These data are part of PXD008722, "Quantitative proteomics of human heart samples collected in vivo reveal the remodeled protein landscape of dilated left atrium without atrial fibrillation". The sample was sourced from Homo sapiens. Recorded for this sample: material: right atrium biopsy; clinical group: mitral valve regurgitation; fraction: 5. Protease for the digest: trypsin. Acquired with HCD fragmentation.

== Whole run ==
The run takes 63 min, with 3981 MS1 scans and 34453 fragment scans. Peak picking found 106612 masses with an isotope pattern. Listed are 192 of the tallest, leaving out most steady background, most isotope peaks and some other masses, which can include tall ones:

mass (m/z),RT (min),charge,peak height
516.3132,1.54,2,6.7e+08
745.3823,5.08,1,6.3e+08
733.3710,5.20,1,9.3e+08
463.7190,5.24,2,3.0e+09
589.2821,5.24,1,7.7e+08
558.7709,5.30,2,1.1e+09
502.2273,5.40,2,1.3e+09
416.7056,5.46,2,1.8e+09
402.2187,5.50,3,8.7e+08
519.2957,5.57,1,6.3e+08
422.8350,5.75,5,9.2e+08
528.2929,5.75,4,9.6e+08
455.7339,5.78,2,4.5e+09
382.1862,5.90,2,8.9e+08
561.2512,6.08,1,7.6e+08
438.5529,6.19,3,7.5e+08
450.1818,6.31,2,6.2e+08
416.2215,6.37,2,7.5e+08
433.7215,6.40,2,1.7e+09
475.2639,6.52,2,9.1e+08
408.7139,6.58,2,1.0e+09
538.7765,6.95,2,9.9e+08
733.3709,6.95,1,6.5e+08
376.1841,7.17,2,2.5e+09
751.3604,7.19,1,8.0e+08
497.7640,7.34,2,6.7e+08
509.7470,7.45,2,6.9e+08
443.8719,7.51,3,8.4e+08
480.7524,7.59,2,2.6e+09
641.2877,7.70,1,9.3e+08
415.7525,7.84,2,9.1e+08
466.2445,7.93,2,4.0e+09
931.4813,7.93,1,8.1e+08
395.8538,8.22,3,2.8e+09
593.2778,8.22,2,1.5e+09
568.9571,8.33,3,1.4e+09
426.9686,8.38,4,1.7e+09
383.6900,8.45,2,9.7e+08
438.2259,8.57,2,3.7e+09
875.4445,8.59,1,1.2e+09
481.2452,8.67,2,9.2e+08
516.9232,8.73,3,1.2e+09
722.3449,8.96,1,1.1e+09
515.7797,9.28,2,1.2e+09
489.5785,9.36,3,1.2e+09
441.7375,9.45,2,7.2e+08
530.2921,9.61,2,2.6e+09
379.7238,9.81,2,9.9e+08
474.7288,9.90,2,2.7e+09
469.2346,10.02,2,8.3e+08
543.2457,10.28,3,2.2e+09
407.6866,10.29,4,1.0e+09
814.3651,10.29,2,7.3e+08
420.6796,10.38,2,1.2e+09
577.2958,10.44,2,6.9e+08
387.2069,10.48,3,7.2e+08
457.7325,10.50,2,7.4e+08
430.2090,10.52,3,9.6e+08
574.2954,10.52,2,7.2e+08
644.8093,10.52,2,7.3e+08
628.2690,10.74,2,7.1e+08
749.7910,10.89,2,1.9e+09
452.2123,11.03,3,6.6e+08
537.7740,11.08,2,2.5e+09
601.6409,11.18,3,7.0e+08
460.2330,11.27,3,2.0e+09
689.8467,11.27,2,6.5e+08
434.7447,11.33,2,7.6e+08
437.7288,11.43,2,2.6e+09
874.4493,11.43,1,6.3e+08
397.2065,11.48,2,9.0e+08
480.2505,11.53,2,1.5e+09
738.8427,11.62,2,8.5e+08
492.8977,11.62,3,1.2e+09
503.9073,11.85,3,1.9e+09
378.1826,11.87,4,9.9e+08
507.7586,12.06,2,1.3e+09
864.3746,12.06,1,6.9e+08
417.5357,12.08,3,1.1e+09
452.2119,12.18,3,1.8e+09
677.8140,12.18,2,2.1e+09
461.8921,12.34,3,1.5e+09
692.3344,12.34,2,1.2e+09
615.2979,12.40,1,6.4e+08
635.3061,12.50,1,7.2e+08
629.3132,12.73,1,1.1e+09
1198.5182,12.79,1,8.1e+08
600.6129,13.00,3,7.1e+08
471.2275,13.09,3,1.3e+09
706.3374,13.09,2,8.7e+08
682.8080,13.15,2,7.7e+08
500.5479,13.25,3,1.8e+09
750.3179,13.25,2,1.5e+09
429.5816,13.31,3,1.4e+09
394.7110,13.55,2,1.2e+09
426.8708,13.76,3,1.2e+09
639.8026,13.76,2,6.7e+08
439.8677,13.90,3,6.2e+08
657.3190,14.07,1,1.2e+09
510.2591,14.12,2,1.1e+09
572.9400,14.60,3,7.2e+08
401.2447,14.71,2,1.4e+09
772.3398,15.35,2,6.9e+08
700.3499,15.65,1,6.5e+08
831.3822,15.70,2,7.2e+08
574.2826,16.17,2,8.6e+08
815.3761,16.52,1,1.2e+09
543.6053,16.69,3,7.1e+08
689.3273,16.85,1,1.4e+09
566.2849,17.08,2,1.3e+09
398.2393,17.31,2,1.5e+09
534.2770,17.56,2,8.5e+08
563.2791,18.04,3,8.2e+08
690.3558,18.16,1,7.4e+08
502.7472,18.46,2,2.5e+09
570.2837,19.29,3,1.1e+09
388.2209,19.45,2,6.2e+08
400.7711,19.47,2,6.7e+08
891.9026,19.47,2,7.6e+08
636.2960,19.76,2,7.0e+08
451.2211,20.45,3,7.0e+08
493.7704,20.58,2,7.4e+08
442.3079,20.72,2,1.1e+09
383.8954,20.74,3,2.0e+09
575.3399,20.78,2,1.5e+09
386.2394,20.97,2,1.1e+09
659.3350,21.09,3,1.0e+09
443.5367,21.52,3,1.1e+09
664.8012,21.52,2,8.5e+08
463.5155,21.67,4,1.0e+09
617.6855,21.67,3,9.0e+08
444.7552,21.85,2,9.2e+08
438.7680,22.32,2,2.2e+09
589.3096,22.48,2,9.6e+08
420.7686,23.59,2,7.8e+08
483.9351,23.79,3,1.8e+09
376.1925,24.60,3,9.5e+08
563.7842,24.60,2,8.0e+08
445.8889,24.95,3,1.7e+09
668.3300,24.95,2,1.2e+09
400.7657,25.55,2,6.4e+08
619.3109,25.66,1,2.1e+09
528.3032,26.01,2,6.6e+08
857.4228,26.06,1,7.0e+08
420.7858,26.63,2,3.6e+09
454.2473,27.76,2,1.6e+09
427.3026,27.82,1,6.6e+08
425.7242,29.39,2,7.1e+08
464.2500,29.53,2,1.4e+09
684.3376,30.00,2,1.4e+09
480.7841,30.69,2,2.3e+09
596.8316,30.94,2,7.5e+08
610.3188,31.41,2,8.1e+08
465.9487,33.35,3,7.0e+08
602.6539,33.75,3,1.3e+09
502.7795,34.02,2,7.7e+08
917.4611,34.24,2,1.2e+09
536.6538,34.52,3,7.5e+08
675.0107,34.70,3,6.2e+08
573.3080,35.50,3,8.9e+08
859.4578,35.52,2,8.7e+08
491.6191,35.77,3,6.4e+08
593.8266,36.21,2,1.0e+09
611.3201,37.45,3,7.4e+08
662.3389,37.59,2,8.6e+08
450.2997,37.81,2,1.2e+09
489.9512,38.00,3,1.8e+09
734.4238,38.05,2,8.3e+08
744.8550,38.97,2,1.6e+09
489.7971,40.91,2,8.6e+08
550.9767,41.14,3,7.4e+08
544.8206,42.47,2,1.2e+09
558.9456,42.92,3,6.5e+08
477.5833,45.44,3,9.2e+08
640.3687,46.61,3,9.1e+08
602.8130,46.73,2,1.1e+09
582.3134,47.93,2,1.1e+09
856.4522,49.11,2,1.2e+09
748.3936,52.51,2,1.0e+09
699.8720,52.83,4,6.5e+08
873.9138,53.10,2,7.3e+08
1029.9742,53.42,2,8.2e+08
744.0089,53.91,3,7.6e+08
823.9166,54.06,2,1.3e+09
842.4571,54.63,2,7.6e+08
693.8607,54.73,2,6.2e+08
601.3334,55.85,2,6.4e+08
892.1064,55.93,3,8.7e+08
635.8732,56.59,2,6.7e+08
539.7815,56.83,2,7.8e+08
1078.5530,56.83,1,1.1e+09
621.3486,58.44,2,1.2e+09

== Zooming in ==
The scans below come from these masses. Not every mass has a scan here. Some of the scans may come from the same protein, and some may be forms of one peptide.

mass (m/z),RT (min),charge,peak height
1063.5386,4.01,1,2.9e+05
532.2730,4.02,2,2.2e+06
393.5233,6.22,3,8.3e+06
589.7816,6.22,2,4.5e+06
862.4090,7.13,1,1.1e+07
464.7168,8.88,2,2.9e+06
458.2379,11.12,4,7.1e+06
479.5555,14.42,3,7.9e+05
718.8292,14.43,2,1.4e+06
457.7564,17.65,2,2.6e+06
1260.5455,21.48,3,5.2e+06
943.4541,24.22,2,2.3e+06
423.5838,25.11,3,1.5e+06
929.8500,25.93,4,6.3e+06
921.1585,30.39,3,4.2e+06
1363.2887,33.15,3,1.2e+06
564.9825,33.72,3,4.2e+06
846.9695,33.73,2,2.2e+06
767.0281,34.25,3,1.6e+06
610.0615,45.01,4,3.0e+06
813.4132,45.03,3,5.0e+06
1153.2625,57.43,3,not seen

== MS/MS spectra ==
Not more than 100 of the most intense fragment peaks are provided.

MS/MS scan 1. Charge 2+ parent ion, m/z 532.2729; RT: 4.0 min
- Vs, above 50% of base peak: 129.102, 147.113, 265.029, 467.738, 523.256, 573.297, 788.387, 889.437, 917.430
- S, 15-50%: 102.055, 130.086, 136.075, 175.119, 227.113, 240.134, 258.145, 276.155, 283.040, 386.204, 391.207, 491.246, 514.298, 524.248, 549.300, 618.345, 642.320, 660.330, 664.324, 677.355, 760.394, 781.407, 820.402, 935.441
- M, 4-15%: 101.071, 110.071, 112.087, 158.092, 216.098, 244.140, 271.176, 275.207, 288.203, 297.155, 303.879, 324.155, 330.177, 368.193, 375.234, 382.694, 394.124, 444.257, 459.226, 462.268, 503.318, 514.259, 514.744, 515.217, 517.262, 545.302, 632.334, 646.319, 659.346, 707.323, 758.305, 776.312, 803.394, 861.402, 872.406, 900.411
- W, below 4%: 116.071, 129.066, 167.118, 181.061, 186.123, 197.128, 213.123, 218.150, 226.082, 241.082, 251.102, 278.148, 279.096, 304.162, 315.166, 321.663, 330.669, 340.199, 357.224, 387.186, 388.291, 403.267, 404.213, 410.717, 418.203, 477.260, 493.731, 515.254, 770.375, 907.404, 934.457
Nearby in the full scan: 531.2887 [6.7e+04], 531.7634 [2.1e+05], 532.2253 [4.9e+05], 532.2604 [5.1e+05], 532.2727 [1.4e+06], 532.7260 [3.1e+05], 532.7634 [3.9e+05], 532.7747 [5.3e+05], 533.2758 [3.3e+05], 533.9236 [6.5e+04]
Best match: SRLSESQEK (confidence 0.99)
Protein: Utrophin (UTRN, P46939)
Annotation: 129.102 = y1-H2O+ | 788.387 = b7+ | 917.430 = b8+ | 147.113 = y1+ | 573.297 = b5+ | 889.437 = a8+ | 660.330 = b6+ | 130.086 = y1-NH3+ | 258.145 = y2-H2O+ | 760.394 = a7+ | 276.155 = y2+ | 227.113 = b2-NH3+ | 102.055 = imm. E | 820.402 = y7+ | 491.246 = y4+ | 386.204 = y3-H2O+ | 642.320 = b6-H2O+ | 707.323 = y6+ | 101.071 = imm. Q | 545.302 = a5+ | 244.140 = b2+ | 900.411 = b8-NH3+ | 632.334 = a6+ | 444.257 = b4+ | 112.087 = imm. R-NH3 | 357.224 = b3+ | 404.213 = y3+ | 330.669 = b6++ | 770.375 = b7-H2O+ | 387.186 = y3-NH3+ | 278.148 = b5-H2O++ | 340.199 = b3-NH3+ | 321.663 = b6-H2O++

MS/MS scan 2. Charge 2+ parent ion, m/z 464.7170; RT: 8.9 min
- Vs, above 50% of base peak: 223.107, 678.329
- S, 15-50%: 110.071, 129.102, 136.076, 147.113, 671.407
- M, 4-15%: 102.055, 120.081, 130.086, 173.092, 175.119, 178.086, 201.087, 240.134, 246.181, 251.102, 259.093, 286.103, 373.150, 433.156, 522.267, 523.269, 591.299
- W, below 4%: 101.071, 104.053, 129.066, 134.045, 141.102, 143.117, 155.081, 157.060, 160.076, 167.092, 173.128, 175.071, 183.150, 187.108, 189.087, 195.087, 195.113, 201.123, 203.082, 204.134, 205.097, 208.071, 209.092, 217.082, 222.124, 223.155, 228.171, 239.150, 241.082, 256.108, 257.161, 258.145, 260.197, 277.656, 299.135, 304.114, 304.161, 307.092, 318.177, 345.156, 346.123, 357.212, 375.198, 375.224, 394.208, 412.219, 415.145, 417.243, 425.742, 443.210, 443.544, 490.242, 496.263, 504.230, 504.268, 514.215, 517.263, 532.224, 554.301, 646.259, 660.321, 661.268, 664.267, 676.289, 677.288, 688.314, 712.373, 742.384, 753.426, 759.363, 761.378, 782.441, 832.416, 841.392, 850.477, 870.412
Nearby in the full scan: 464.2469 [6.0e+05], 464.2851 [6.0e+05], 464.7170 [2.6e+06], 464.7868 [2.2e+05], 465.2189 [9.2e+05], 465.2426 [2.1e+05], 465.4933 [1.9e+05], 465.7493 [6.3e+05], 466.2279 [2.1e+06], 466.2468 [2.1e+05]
Best match: SYSSEEVK (confidence 0.99)
Protein: Cardiomyopathy-associated protein 5 (CMYA5, Q8N3K9)
Annotation: 223.107 = a2+ | 678.329 = y6+ | 129.102 = y1-H2O+ | 136.076 = imm. Y | 147.113 = y1+ | 246.181 = y2+ | 433.156 = int(SSEE) | 130.086 = y1-NH3+ | 251.102 = b2+ | 591.299 = y5+ | 102.055 = imm. E | 286.103 = int(SSE-H2O) | 259.093 = int(EE) | 357.212 = y3-H2O+ | 660.321 = y6-H2O+ | 304.114 = int(SSE) | 346.123 = int(SEE) | 375.224 = y3+ | 504.268 = y4+ | 217.082 = int(SE) | 841.392 = y7+ | 189.087 = int(SE-CO) | 241.082 = int(EE-H2O) | 228.171 = y2-H2O+ | 175.071 = int(SS) | 157.060 = int(SS-H2O)

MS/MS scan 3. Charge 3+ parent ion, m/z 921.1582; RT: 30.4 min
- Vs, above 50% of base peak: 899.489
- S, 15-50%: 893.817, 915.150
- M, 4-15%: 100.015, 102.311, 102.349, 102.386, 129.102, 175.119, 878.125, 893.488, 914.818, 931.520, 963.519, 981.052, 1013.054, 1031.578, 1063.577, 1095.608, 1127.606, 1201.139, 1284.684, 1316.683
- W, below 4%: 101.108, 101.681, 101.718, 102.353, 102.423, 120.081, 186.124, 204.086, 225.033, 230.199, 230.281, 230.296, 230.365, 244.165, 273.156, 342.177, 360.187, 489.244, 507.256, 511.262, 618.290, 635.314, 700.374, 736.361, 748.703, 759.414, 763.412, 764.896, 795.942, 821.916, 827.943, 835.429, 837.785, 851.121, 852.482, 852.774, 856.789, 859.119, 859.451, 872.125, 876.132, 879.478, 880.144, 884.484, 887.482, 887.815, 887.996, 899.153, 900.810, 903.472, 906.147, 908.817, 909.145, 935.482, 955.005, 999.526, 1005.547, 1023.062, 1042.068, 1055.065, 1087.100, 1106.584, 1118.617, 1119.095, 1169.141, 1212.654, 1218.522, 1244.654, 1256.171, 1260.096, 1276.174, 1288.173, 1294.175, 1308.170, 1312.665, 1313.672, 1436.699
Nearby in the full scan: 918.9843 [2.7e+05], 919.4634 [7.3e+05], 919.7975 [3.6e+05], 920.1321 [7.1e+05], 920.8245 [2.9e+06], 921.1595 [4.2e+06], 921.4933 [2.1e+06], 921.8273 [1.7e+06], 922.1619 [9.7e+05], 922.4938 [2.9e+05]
Best match: unassigned

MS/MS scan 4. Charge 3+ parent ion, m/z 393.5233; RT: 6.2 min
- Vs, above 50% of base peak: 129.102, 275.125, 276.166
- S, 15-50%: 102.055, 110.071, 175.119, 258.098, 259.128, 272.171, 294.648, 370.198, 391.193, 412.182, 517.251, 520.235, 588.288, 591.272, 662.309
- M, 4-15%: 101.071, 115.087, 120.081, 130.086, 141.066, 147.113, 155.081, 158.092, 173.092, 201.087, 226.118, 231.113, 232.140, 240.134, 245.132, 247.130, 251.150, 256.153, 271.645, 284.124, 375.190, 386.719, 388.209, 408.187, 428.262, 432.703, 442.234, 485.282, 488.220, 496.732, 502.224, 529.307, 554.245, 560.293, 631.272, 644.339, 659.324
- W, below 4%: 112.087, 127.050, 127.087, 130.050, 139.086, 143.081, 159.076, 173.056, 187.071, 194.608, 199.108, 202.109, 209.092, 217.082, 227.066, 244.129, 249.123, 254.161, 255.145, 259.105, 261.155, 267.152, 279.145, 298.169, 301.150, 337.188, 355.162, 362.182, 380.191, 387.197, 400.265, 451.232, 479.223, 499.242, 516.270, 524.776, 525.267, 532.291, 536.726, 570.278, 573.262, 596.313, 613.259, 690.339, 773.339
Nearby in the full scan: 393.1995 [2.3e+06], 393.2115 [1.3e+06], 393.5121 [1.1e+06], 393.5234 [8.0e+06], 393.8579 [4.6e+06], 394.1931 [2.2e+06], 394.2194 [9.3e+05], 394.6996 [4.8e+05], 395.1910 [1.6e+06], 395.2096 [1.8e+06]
Best match: HHLEAAEDTR (confidence 0.99)
Protein: Cardiomyopathy-associated protein 5 (CMYA5, Q8N3K9)
Annotation: 276.166 = y2+ | 275.125 = b2+ | 520.235 = y4+ | 102.055 = imm. E | 370.198 = b3-H2O+ | 175.119 = y1+ | 591.272 = y5+ | 588.288 = b5+ | 391.193 = y3+ | 110.071 = imm. H | 259.128 = b4++ | 517.251 = b4+ | 294.648 = b5++ | 662.309 = y6+ | 388.209 = b3+ | 502.224 = y4-H2O+ | 659.324 = b6+ | 201.087 = int(EA) | 173.092 = int(EA-CO) | 115.087 = int(AA-CO) | 158.092 = y1-NH3+ | 247.130 = a2+ | 560.293 = a5+ | 251.150 = int(HL) | 451.232 = int(HLEA) | 112.087 = imm. R-NH3 | 362.182 = int(HLE-H2O) | 143.081 = int(AA) | 380.191 = int(HLE) | 570.278 = b5-H2O+ | 217.082 = int(DT) | 573.262 = y5-H2O+ | 773.339 = y7-H2O+ | 194.608 = b3++ | 499.242 = b4-H2O+

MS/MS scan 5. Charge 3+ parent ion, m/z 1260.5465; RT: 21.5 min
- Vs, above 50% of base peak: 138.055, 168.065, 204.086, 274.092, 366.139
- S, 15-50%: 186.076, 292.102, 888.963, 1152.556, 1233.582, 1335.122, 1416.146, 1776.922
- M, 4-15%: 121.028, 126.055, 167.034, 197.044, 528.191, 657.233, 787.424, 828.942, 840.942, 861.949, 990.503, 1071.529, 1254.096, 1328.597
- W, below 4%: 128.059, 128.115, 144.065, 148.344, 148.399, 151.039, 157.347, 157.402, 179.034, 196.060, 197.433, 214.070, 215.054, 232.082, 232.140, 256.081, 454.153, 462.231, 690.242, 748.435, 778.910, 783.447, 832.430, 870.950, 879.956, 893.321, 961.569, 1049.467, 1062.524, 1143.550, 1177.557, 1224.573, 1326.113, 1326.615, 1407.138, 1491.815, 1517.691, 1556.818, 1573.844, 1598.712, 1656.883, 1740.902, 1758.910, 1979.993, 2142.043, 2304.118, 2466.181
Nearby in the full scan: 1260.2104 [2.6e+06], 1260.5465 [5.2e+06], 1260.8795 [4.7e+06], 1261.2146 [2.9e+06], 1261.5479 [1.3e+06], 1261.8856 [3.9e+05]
Best match: none found

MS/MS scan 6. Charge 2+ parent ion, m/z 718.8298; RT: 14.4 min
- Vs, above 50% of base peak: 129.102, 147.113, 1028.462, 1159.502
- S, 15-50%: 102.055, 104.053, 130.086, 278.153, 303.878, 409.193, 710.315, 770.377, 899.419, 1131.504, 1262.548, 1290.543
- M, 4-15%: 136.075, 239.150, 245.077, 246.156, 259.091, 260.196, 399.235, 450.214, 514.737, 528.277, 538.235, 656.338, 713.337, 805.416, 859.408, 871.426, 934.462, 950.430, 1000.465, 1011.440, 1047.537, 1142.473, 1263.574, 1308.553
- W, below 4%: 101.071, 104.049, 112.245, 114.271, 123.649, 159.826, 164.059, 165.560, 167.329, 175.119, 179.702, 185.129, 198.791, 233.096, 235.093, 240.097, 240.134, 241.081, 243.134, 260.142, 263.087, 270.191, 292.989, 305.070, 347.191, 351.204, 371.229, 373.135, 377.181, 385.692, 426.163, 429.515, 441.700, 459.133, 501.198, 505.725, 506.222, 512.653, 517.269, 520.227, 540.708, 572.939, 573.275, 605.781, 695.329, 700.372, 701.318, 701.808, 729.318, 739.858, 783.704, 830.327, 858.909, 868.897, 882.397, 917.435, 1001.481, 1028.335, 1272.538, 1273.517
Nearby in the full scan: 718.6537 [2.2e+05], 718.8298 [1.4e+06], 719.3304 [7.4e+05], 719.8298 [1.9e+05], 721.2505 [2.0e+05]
Best match: RLEEQNEEMMK (confidence 0.99)
Protein: Cardiomyopathy-associated protein 5 (CMYA5, Q8N3K9)
Annotation: 1028.462 = b8+ | 1159.502 = b9+ | 147.113 = y1+ | 129.102 = y1-H2O+ | 278.153 = y2+ | 104.053 = imm. M | 1290.543 = b10+ | 899.419 = b7+ | 1262.548 = y10-H2O+ | 130.086 = y1-NH3+ | 710.315 = precursor-NH3++ | 409.193 = y3+ | 1131.504 = a9+ | 102.055 = imm. E | 770.377 = b6+ | 1000.465 = a8+ | 656.338 = b5+ | 1011.440 = b8-NH3+ | 528.277 = b4+ | 514.737 = b8++ | 450.214 = b7++ | 538.235 = y4+ | 399.235 = b3+ | 1142.473 = b9-NH3+ | 259.091 = int(EE) | 871.426 = a7+ | 260.142 = y2-H2O+ | 441.700 = b7-NH3++ | 385.692 = b6++ | 882.397 = b7-NH3+ | 377.181 = b6-NH3++ | 520.227 = y4-H2O+ | 101.071 = imm. Q | 241.081 = int(EE-H2O) | 1273.517 = b10-NH3+ | 270.191 = b2+ | 373.135 = int(NEE) | 1272.538 = b10-H2O+ | 235.093 = int(MM-CO) | 506.222 = b8-NH3++ | 243.134 = int(LE) | 263.087 = int(MM) | 505.725 = b8-H2O++

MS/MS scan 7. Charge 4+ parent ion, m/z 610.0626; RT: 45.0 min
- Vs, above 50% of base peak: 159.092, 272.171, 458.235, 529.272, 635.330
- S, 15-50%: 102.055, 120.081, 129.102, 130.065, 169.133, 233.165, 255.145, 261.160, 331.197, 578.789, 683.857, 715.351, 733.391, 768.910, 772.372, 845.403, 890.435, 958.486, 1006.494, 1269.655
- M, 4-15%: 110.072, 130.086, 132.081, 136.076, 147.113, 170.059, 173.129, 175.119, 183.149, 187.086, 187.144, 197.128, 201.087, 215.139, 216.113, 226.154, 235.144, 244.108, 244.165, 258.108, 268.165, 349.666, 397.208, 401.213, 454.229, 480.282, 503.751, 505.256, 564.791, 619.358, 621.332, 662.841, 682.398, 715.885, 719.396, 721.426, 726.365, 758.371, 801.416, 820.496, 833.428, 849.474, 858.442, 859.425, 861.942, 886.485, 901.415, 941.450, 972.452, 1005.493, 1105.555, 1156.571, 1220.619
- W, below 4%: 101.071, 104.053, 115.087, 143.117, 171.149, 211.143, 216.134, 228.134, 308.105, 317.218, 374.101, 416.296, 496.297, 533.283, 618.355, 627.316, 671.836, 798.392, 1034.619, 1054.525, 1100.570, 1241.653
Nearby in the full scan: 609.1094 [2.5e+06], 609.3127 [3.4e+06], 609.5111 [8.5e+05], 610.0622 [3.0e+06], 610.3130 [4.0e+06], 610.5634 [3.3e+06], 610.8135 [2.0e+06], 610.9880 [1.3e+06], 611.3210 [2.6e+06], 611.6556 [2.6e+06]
Best match: SKLHFVHC[+57.0215]FLPVAEGWAGEPR (confidence 0.99)
Protein: Unconventional myosin-XVIIIa (MYO18A, Q92614)
Annotation: 159.092 = imm. W | 529.272 = y5+ | 458.235 = y4+ | 272.171 = y2+ | 635.330 = b10++ | 120.081 = imm. F | 233.165 = int(FL-CO) | 772.372 = y7+ | 1269.655 = b10+ | 733.391 = b12++ | 578.789 = b9++ | 683.857 = b11++ | 261.160 = int(FL) | 255.145 = y2-NH3+ | 169.133 = int(PV-CO) | 715.351 = y6+ | 102.055 = imm. E | 768.910 = b13++ | 244.108 = int(GW) | 197.128 = int(PV) | 110.072 = imm. H | 268.165 = int(PVA) | 175.119 = y1+ | 216.113 = int(GW-CO) | 861.942 = b15++ | 258.108 = int(AEG) | 901.415 = y8+ | 349.666 = y6-NH3++ | 201.087 = int(AE) | 454.229 = int(PVAEG) | 972.452 = y9+ | 1156.571 = b9+ | 849.474 = b7+ | 833.428 = b14++ | 505.256 = b8++ | 183.149 = int(LP-CO) | 397.208 = int(PVAE) | 401.213 = y3+ | 1241.653 = a10+ | 216.134 = b2+ | 211.143 = int(LP) | 308.105 = int(C[+57.0215]F)

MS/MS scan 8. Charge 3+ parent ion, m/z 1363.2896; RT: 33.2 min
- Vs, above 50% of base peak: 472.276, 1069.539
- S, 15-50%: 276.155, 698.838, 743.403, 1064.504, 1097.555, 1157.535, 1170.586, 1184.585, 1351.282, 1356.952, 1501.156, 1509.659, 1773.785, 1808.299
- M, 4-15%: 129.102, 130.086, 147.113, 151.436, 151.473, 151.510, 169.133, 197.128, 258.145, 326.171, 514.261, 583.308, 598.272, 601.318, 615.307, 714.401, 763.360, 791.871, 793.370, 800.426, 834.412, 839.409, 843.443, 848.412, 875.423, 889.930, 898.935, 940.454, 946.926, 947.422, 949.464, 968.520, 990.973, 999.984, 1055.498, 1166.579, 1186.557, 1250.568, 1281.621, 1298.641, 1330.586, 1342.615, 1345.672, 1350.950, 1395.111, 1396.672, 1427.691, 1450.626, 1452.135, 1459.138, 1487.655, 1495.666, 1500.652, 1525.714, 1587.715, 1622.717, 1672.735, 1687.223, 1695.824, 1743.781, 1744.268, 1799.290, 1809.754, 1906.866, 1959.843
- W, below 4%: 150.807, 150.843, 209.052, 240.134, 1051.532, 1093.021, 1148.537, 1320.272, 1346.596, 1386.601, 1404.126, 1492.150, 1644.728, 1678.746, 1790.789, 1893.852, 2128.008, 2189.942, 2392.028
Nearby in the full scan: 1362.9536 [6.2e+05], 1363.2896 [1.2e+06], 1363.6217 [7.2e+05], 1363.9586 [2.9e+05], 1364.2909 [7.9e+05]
Best match: EREVTKGPAESPDEGITTTEGEGEC[+57.0215]EQTPEELEPVEK isolated at M+1 (confidence 0.99)
Protein: Microtubule-associated protein 1B (MAP1B, P46821)
Annotation: 472.276 = y4+ | 1069.539 = y9+ | 1356.952 = precursor-H2O+++ | 1808.299 = b33++ | 743.403 = b6+ | 1170.586 = y10+ | 1097.555 = b10+ | 1509.659 = b28++ | 1501.156 = b28-NH3++ | 1064.504 = b20++ | 698.838 = b13++ | 276.155 = y2+ | 1184.585 = b11+ | 1157.535 = b22++ | 1773.785 = y15+ | 601.318 = y5+ | 1587.715 = y13+ | 258.145 = y2-H2O+ | 1396.672 = b13+ | 1744.268 = b32++ M+1 | 848.412 = b16++ | 714.401 = y6+ | 1250.568 = b24++ | 1799.290 = b33-H2O++ | 1959.843 = y17+ | 514.261 = b4+ | 615.307 = b5+ | 326.171 = int(EPV) | 1459.138 = b27++ | 1500.652 = b28-H2O++ | 583.308 = y5-H2O+ | 1166.579 = b11-H2O+ | 147.113 = y1+ | 843.443 = y7+ | 1495.666 = y27++ | 763.360 = b14++ | 898.935 = b17++ | 1622.717 = b30++ | 1298.641 = y11+ | 1395.111 = b26++ | 169.133 = int(PV-CO) | 800.426 = b7+ | 990.973 = b19-H2O++ | 1452.135 = y26++ | 1672.735 = y31++ | 129.102 = y1-H2O+ | 1427.691 = y12+ | 1695.824 = b16+ | 1687.223 = b31++ | 889.930 = b17-H2O++ | 1450.626 = b27-NH3++ | 999.984 = b19++ | 1525.714 = b14+ | 791.871 = b15++ | 130.086 = y1-NH3+ | 940.454 = b18-H2O++ | 1743.781 = b32++ | 1055.498 = b20-H2O++ | 968.520 = b9+ | 598.272 = int(PEELE) | 839.409 = b16-H2O++ | 197.128 = int(PV) | 949.464 = b18++ | 1330.586 = b25++ | 2189.942 = y19+ | 1051.532 = y9-H2O+ | 2392.028 = y21+ | 1386.601 = b26-NH3++ | 1148.537 = b22-H2O++ | 1093.021 = b21++ | 2128.008 = b20+

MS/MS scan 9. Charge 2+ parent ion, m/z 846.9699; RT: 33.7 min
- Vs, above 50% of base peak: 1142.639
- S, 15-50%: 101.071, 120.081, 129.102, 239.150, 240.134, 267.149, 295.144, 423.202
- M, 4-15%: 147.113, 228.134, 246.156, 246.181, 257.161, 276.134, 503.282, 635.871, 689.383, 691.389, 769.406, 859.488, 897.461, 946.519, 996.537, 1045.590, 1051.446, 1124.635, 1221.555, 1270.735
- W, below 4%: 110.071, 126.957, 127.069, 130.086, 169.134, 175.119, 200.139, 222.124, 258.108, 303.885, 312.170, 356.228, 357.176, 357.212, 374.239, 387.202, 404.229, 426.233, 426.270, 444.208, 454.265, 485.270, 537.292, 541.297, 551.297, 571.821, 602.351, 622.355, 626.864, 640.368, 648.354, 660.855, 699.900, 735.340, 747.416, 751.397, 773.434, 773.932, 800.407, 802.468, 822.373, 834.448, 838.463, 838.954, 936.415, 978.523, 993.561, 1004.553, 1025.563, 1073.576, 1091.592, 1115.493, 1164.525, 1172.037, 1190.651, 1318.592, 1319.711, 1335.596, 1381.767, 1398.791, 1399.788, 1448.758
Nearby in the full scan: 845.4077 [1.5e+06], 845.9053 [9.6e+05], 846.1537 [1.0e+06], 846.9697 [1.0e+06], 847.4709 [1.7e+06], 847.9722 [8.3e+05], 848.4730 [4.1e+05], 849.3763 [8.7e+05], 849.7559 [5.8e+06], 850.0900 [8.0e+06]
Best match: FFQKPVSGLSVEQVK (confidence 0.99)
Protein: Cardiomyopathy-associated protein 5 (CMYA5, Q8N3K9)
Annotation: 1142.639 = y11+ | 101.071 = imm. Q | 267.149 = a2+ | 129.102 = y1-H2O+ | 295.144 = b2+ | 423.202 = b3+ | 120.081 = imm. F | 946.519 = y9+ | 1270.735 = y12+ | 257.161 = int(QK) | 276.134 = int(FQ) | 503.282 = y4+ | 859.488 = y8+ | 635.871 = y12++ | 689.383 = y6+ | 147.113 = y1+ | 1124.635 = y11-H2O+ | 691.389 = y13-NH3++ | 228.134 = int(QV) | 246.181 = y2+ | 1045.590 = y10+ | 130.086 = y1-NH3+ | 374.239 = y3+ | 602.351 = y5+ | 357.212 = y3-NH3+ | 1091.592 = b10+ | 454.265 = int(PVSGL) | 838.463 = precursor-NH3++ | 747.416 = b6+ | 773.932 = y14++ M+1 | 1004.553 = b9+ | 537.292 = b10-H2O++ | 773.434 = y14++ | 802.468 = y7+ | 404.229 = int(FQK) | 258.108 = int(EQ) | 356.228 = y3-H2O+ | 1399.788 = y13+ M+1 | 699.900 = y13++ | 834.448 = b7+ | 551.297 = b4+ | 1381.767 = y13-NH3+ | 200.139 = int(QV-CO) | 1190.651 = b11+ | 1073.576 = b10-H2O+ | 357.176 = int(VEQ) | 626.864 = y12-H2O++ | 1398.791 = y13+ | 485.270 = y4-H2O+ | 444.208 = int(SVEQ) | 571.821 = y11++ | 541.297 = int(PVSGLS) | 648.354 = b5+

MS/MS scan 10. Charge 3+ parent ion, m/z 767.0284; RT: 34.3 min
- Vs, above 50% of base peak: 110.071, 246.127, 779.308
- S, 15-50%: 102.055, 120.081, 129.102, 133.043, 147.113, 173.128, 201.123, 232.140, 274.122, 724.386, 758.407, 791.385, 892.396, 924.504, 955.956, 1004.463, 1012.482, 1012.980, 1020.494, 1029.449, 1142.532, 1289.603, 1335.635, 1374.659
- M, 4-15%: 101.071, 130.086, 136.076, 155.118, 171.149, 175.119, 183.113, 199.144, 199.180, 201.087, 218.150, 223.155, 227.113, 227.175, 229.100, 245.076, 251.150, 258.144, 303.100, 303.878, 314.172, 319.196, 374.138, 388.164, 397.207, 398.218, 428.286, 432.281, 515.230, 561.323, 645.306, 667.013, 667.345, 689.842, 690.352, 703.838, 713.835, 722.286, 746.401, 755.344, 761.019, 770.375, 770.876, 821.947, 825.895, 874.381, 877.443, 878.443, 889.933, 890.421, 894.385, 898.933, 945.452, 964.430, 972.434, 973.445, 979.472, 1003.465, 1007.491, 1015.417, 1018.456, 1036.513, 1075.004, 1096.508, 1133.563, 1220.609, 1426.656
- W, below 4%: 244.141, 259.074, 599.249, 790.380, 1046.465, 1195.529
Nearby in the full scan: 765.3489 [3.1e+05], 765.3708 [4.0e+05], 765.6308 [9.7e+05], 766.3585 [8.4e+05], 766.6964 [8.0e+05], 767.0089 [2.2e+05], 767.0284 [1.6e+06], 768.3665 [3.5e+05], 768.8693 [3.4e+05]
Best match: unknown

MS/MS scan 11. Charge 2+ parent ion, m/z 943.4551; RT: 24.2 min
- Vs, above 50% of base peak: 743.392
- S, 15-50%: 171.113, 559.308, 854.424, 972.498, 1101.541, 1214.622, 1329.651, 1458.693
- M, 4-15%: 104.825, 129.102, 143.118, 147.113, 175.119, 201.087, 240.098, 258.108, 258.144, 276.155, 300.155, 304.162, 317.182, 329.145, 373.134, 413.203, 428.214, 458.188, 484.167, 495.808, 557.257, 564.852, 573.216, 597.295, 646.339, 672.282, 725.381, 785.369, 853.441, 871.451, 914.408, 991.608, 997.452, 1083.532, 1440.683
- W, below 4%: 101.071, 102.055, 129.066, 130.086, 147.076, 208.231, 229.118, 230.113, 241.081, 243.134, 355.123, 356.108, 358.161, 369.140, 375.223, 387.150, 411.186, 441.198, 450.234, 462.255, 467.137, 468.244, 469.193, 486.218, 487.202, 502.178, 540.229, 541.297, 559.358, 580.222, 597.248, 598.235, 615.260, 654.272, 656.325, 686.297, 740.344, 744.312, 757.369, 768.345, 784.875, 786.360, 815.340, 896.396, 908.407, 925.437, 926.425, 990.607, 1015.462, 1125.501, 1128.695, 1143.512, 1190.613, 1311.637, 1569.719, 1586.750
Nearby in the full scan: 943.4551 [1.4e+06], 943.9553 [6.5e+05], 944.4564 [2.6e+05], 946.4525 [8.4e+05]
Best match: VAEQEDLETQPSPSVEK (confidence 0.99)
Protein: Cardiomyopathy-associated protein 5 (CMYA5, Q8N3K9)
Annotation: 743.392 = y7+ | 559.308 = y5+ | 972.498 = y9+ | 1101.541 = y10+ | 1329.651 = y12+ | 854.424 = y8-NH3+ | 1458.693 = y13+ | 1214.622 = y11+ | 171.113 = b2+ | 240.098 = int(EQ-H2O) | 258.108 = int(EQ) | 785.369 = b7+ | 300.155 = b3+ | 672.282 = b6+ | 428.214 = b4+ | 276.155 = y2+ | 1083.532 = y10-H2O+ | 143.118 = a2+ | 646.339 = y6+ | 725.381 = y7-H2O+ | 329.145 = int(AEQ) | 147.113 = y1+ | 373.134 = int(QED) | 871.451 = y8+ | 129.102 = y1-H2O+ | 914.408 = b8+ | 557.257 = b5+ | 258.144 = y2-H2O+ | 853.441 = y8-H2O+ | 413.203 = int(PSVE) | 201.087 = int(AE) | 1440.683 = y13-H2O+ | 458.188 = int(AEQE) | 997.452 = b9-H2O+ | 369.140 = int(EQE-H2O) | 375.223 = y3+ | 1569.719 = y14-NH3+ | 1586.750 = y14+ | 784.875 = y14-H2O++ | 387.150 = int(EQE) | 1311.637 = y12-H2O+ | 1143.512 = b10+ | 101.071 = imm. Q | 462.255 = y4+ | 896.396 = b8-H2O+ | 757.369 = a7+ | 358.161 = int(EDL) | 1015.462 = b9+ | 654.272 = b6-H2O+ | 656.325 = y12-H2O++ | 502.178 = int(EQED) | 230.113 = int(TQ) | 102.055 = imm. E | 130.086 = y1-NH3+ | 541.297 = y5-H2O+ | 468.244 = int(PSPSV) | 229.118 = int(DL) | 1125.501 = b10-H2O+ | 487.202 = int(EDLE) | 486.218 = int(QEDL) | 243.134 = int(LE) | 411.186 = b4-NH3+ | 768.345 = b7-NH3+ | 355.123 = int(QED-H2O) | 540.229 = b5-NH3+

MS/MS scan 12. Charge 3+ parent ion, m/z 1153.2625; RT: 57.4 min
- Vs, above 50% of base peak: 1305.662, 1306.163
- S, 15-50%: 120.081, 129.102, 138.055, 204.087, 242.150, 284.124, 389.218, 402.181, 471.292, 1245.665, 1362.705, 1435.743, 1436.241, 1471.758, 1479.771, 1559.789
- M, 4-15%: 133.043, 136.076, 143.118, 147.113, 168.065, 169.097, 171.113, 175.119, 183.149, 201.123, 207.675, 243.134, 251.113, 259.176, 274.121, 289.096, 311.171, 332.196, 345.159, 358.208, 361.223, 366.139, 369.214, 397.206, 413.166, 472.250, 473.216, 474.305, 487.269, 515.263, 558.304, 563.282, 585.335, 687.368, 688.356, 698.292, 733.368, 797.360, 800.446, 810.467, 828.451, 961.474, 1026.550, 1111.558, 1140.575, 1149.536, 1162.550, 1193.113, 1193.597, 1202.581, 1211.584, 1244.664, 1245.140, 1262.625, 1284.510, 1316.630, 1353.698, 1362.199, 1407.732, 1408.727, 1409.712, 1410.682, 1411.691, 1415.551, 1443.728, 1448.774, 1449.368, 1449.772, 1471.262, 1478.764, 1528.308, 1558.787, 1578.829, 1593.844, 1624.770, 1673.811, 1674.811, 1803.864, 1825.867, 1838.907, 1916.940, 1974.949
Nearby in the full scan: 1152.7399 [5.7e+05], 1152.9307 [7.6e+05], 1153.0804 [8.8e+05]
Best match: LGAC[+57.0215]LAFLPEAFDFIARDPAETLHLSEPLGGK isolated at M+2 (confidence 0.90)
Protein: Deaminated glutathione amidase (NIT1, Q86X76)
Annotation: 1306.163 = y24++ M+1 | 1305.662 = y24++ | 1362.705 = y25++ M+1 | 1436.241 = y26++ M+1 | 1471.758 = y27++ M+1 | 242.150 = b3+ | 471.292 = y5+ | 284.124 = int(DPA) | 120.081 = imm. F | 129.102 = y1-H2O+ | 1435.743 = y26++ | 402.181 = b4+ | 1449.772 = y14+ M+1 | 1448.774 = y14+ | 687.368 = y7+ | 171.113 = b2+ | 733.368 = b7+ | 133.043 = imm. C(cam) | 1471.262 = y27++ | 345.159 = int(AC[+57.0215]L) | 487.269 = a5+ | 1362.199 = y25++ | 147.113 = y1+ | 289.096 = int(GAC[+57.0215]) | 800.446 = y8+ | 515.263 = b5+ | 413.166 = int(DPAE) | 828.451 = b8-H2O+ | 143.118 = a2+ | 397.206 = int(EPLG) | 332.196 = int(LAF) | 1353.698 = y25-NH3++

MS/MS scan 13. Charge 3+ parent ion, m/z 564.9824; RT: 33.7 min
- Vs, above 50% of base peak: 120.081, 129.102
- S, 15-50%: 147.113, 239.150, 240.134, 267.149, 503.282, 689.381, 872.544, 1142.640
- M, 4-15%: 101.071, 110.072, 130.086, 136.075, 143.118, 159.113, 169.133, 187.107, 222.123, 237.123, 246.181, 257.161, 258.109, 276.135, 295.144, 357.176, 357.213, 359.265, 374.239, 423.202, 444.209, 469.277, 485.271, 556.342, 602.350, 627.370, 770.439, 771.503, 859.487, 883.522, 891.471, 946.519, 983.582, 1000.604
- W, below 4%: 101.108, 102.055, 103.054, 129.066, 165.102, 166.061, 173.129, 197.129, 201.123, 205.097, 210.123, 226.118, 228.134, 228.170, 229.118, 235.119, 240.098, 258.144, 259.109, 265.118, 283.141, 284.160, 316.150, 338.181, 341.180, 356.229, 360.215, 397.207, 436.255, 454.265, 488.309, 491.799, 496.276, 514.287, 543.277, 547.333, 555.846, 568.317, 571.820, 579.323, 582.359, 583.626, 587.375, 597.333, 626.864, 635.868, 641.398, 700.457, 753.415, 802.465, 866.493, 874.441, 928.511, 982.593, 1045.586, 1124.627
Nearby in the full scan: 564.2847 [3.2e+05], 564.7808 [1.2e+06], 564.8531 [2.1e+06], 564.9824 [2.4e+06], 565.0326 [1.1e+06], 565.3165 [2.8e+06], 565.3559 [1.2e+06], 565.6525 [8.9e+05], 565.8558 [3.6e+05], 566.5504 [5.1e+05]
Same neutral mass as scan 9, in a different charge state and at about the same time. Recurring here: scan 9's y6+, y7+, y8+, y9+, y10+, y11+, y11++ and y12++.
Best match: FFQKPVSGLSVEQVK (confidence 0.99)
Protein: Cardiomyopathy-associated protein 5 (CMYA5, Q8N3K9)
Annotation: 120.081 = imm. F | 129.102 = y1-H2O+ | 267.149 = a2+ | 689.381 = y6+ | 1142.640 = y11+ | 147.113 = y1+ | 503.282 = y4+ | 240.134 = int(SGL-H2O) | 602.350 = y5+ | 101.071 = imm. Q | 946.519 = y9+ | 246.181 = y2+ | 130.086 = y1-NH3+ | 159.113 = int(VS-CO) | 295.144 = b2+ | 169.133 = int(PV-CO) | 891.471 = b8+ | 859.487 = y8+ | 485.271 = y4-H2O+ | 257.161 = int(QK) | 276.135 = int(FQ) | 423.202 = b3+ | 258.109 = int(EQ) | 444.209 = int(SVEQ) | 187.107 = int(VS) | 357.176 = int(VEQ) | 374.239 = y3+ | 357.213 = y3-NH3+ | 197.129 = int(PV) | 341.180 = int(PVSG) | 635.868 = y12++ | 356.229 = y3-H2O+ | 802.465 = y7+ | 240.098 = int(EQ-H2O) | 571.820 = y11++ | 1124.627 = y11-H2O+ | 101.108 = imm. K | 173.129 = int(LS-CO) | 201.123 = int(LS) | 284.160 = int(PVS) | 102.055 = imm. E | 454.265 = int(PVSGL) | 1045.586 = y10+ | 228.134 = int(QV) | 316.150 = int(SVE) | 514.287 = y10-H2O++ | 258.144 = int(SGL) | 928.511 = y9-H2O+ | 229.118 = int(VE) | 626.864 = y12-H2O++ | 874.441 = b8-NH3+ | 228.170 = y2-H2O+

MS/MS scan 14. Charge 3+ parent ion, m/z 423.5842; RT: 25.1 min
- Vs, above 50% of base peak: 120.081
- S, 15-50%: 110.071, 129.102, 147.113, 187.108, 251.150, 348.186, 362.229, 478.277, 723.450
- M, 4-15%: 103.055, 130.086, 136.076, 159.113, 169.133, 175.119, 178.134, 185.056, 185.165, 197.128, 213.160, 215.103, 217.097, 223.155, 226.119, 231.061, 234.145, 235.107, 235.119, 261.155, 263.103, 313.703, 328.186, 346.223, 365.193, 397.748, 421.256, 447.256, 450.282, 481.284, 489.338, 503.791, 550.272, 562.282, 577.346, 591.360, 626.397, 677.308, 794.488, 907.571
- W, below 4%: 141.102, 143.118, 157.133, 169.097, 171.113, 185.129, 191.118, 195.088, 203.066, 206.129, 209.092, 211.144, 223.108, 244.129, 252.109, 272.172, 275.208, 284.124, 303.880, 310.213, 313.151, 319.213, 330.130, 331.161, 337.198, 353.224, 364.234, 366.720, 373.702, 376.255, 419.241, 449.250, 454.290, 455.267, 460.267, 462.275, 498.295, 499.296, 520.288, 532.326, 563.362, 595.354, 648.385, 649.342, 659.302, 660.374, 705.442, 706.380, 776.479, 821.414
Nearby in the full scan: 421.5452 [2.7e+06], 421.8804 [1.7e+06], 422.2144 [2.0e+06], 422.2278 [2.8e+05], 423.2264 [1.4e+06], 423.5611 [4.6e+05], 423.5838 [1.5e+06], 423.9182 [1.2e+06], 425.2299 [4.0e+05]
Best match: FDVLAPHLTKK (confidence 0.99)
Protein: Unconventional myosin-XVIIIa (MYO18A, Q92614)
Annotation: 120.081 = imm. F | 129.102 = y1-H2O+ | 723.450 = y6+ | 110.071 = imm. H | 147.113 = y1+ | 362.229 = y6++ | 794.488 = y7+ | 235.107 = a2+ | 130.086 = y1-NH3+ | 263.103 = b2+ | 907.571 = y8+ | 313.703 = y5++ | 489.338 = y4+ | 328.186 = int(DVL) | 577.346 = int(PHLTK) | 626.397 = y5+ | 397.748 = y7++ | 376.255 = y3+ | 454.290 = y8++ | 353.224 = y6-H2O++ | 449.250 = int(PHLT) | 705.442 = y6-H2O+ | 776.479 = y7-H2O+ | 419.241 = int(LAPH) | 275.208 = y2+

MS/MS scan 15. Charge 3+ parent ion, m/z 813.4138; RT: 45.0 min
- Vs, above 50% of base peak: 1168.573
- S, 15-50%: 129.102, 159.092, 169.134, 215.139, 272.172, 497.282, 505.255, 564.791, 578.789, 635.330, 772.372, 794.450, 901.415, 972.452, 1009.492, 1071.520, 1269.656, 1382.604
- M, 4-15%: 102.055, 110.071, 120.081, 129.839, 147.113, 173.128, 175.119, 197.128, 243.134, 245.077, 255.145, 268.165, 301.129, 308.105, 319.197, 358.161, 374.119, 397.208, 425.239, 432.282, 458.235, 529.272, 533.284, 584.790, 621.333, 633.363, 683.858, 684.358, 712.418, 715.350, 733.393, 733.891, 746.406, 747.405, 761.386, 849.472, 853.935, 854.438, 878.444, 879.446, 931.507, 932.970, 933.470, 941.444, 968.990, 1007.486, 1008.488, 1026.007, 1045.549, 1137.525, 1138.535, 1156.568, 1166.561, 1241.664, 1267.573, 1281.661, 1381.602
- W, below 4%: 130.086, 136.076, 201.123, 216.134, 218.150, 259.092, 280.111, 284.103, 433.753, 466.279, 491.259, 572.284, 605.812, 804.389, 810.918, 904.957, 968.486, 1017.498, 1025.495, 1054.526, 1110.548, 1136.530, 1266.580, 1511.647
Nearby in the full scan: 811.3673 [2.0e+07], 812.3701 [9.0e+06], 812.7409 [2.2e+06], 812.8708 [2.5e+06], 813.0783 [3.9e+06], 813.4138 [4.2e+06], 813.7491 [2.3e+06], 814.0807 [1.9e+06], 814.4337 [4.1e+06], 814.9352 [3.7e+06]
Best match: SKLHFVHC[+57.0215]FLPVAEGWAGEPR isolated at M+1 (confidence 0.99)
Protein: Unconventional myosin-XVIIIa (MYO18A, Q92614)
Annotation: 1168.573 = y11+ | 972.452 = y9+ | 772.372 = y7+ | 578.789 = b9++ | 272.172 = y2+ | 159.092 = imm. W | 635.330 = b10++ | 901.415 = y8+ | 1269.656 = b10+ | 505.255 = b8++ | 169.134 = int(PV-CO) | 1071.520 = y10+ | 529.272 = y5+ | 110.071 = imm. H | 197.128 = int(PV) | 584.790 = y11++ | 715.350 = y6+ | 458.235 = y4+ | 1156.568 = b9+ | 684.358 = b11++ M+1 | 268.165 = int(PVA) | 849.472 = b7+ | 1241.664 = a10+ | 683.858 = b11++ | 120.081 = imm. F | 175.119 = y1+ | 1281.661 = y12+ | 255.145 = y2-NH3+ | 425.239 = b7++ | 733.891 = b12++ M+1 | 733.393 = b12++ | 308.105 = int(C[+57.0215]F) | 102.055 = imm. E | 397.208 = int(PVAE) | 712.418 = b6+ | 280.111 = int(C[+57.0215]F-CO) | 216.134 = b2+ | 466.279 = b4+

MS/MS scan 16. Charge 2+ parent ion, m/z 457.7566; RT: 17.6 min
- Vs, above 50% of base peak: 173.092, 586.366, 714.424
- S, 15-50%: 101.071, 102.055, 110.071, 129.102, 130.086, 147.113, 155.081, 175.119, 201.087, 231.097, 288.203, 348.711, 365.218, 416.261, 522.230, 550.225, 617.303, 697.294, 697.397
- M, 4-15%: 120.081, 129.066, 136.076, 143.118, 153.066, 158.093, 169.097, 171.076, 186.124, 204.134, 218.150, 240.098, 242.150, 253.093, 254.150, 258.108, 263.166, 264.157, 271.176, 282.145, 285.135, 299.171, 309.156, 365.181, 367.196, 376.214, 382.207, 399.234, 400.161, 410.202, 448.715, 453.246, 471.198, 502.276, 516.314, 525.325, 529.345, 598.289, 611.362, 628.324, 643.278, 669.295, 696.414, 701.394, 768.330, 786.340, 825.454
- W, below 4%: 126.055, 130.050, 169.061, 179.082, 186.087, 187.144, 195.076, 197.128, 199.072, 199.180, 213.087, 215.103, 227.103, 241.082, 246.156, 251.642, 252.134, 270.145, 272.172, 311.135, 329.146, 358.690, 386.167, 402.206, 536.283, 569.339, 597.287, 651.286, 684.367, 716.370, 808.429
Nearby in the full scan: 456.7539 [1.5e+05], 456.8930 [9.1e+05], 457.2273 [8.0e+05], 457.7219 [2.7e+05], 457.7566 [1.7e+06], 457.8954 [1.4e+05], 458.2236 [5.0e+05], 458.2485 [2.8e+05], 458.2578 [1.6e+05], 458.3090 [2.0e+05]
Best match: AEQGIQLR (confidence 0.99)
Protein: Cardiomyopathy-associated protein 5 (CMYA5, Q8N3K9)
Annotation: 586.366 = y5+ | 714.424 = y6+ | 173.092 = a2+ | 102.055 = imm. E | 416.261 = y3+ | 697.397 = y6-NH3+ | 201.087 = b2+ | 175.119 = y1+ | 101.071 = imm. Q | 288.203 = y2+ | 399.234 = y3-NH3+ | 529.345 = y4+ | 825.454 = y7-H2O+ | 299.171 = int(QGI) | 158.093 = y1-NH3+ | 271.176 = y2-NH3+ | 329.146 = b3+ | 386.167 = b4+ | 311.135 = b3-H2O+ | 569.339 = y5-NH3+

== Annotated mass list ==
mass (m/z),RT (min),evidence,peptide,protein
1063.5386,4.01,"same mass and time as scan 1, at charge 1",SRLSESQEK,UTRN
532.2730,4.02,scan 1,SRLSESQEK,UTRN
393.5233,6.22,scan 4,HHLEAAEDTR,CMYA5
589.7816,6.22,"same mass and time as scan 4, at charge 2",HHLEAAEDTR,CMYA5
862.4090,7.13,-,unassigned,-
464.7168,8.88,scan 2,SYSSEEVK,CMYA5
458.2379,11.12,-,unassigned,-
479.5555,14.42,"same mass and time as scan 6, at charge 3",RLEEQNEEMMK,CMYA5
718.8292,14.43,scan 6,RLEEQNEEMMK,CMYA5
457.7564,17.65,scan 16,AEQGIQLR,CMYA5
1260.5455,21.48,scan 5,unassigned,-
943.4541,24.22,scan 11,VAEQEDLETQPSPSVEK,CMYA5
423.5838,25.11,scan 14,FDVLAPHLTKK,MYO18A
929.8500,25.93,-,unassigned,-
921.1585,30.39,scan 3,unassigned,-
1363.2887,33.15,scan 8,EREVTKGPAESPDEGITTTEGEGEC[+57.0215]EQTPEELEPVEK isolated at M+1,MAP1B
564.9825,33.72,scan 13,FFQKPVSGLSVEQVK,CMYA5
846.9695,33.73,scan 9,FFQKPVSGLSVEQVK,CMYA5
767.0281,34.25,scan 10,unassigned,-
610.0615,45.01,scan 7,SKLHFVHC[+57.0215]FLPVAEGWAGEPR,MYO18A
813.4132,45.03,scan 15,SKLHFVHC[+57.0215]FLPVAEGWAGEPR isolated at M+1,MYO18A
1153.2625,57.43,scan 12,LGAC[+57.0215]LAFLPEAFDFIARDPAETLHLSEPLGGK isolated at M+2,NIT1

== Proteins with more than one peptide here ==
- Scans 2, 4, 6, 9, 11, 13 and 16: 6 peptides of Cardiomyopathy-associated protein 5 (CMYA5, Q8N3K9). These scans cover residues 351-358, 1979-1986, 2047-2061, 2196-2212, 2871-2880 and 3587-3597 of its 4069 residues.
- Scans 7, 14 and 15: 2 peptides of Unconventional myosin-XVIIIa (MYO18A, Q92614). These scans cover residues 1039-1059 and 1125-1135 of its 2054 residues.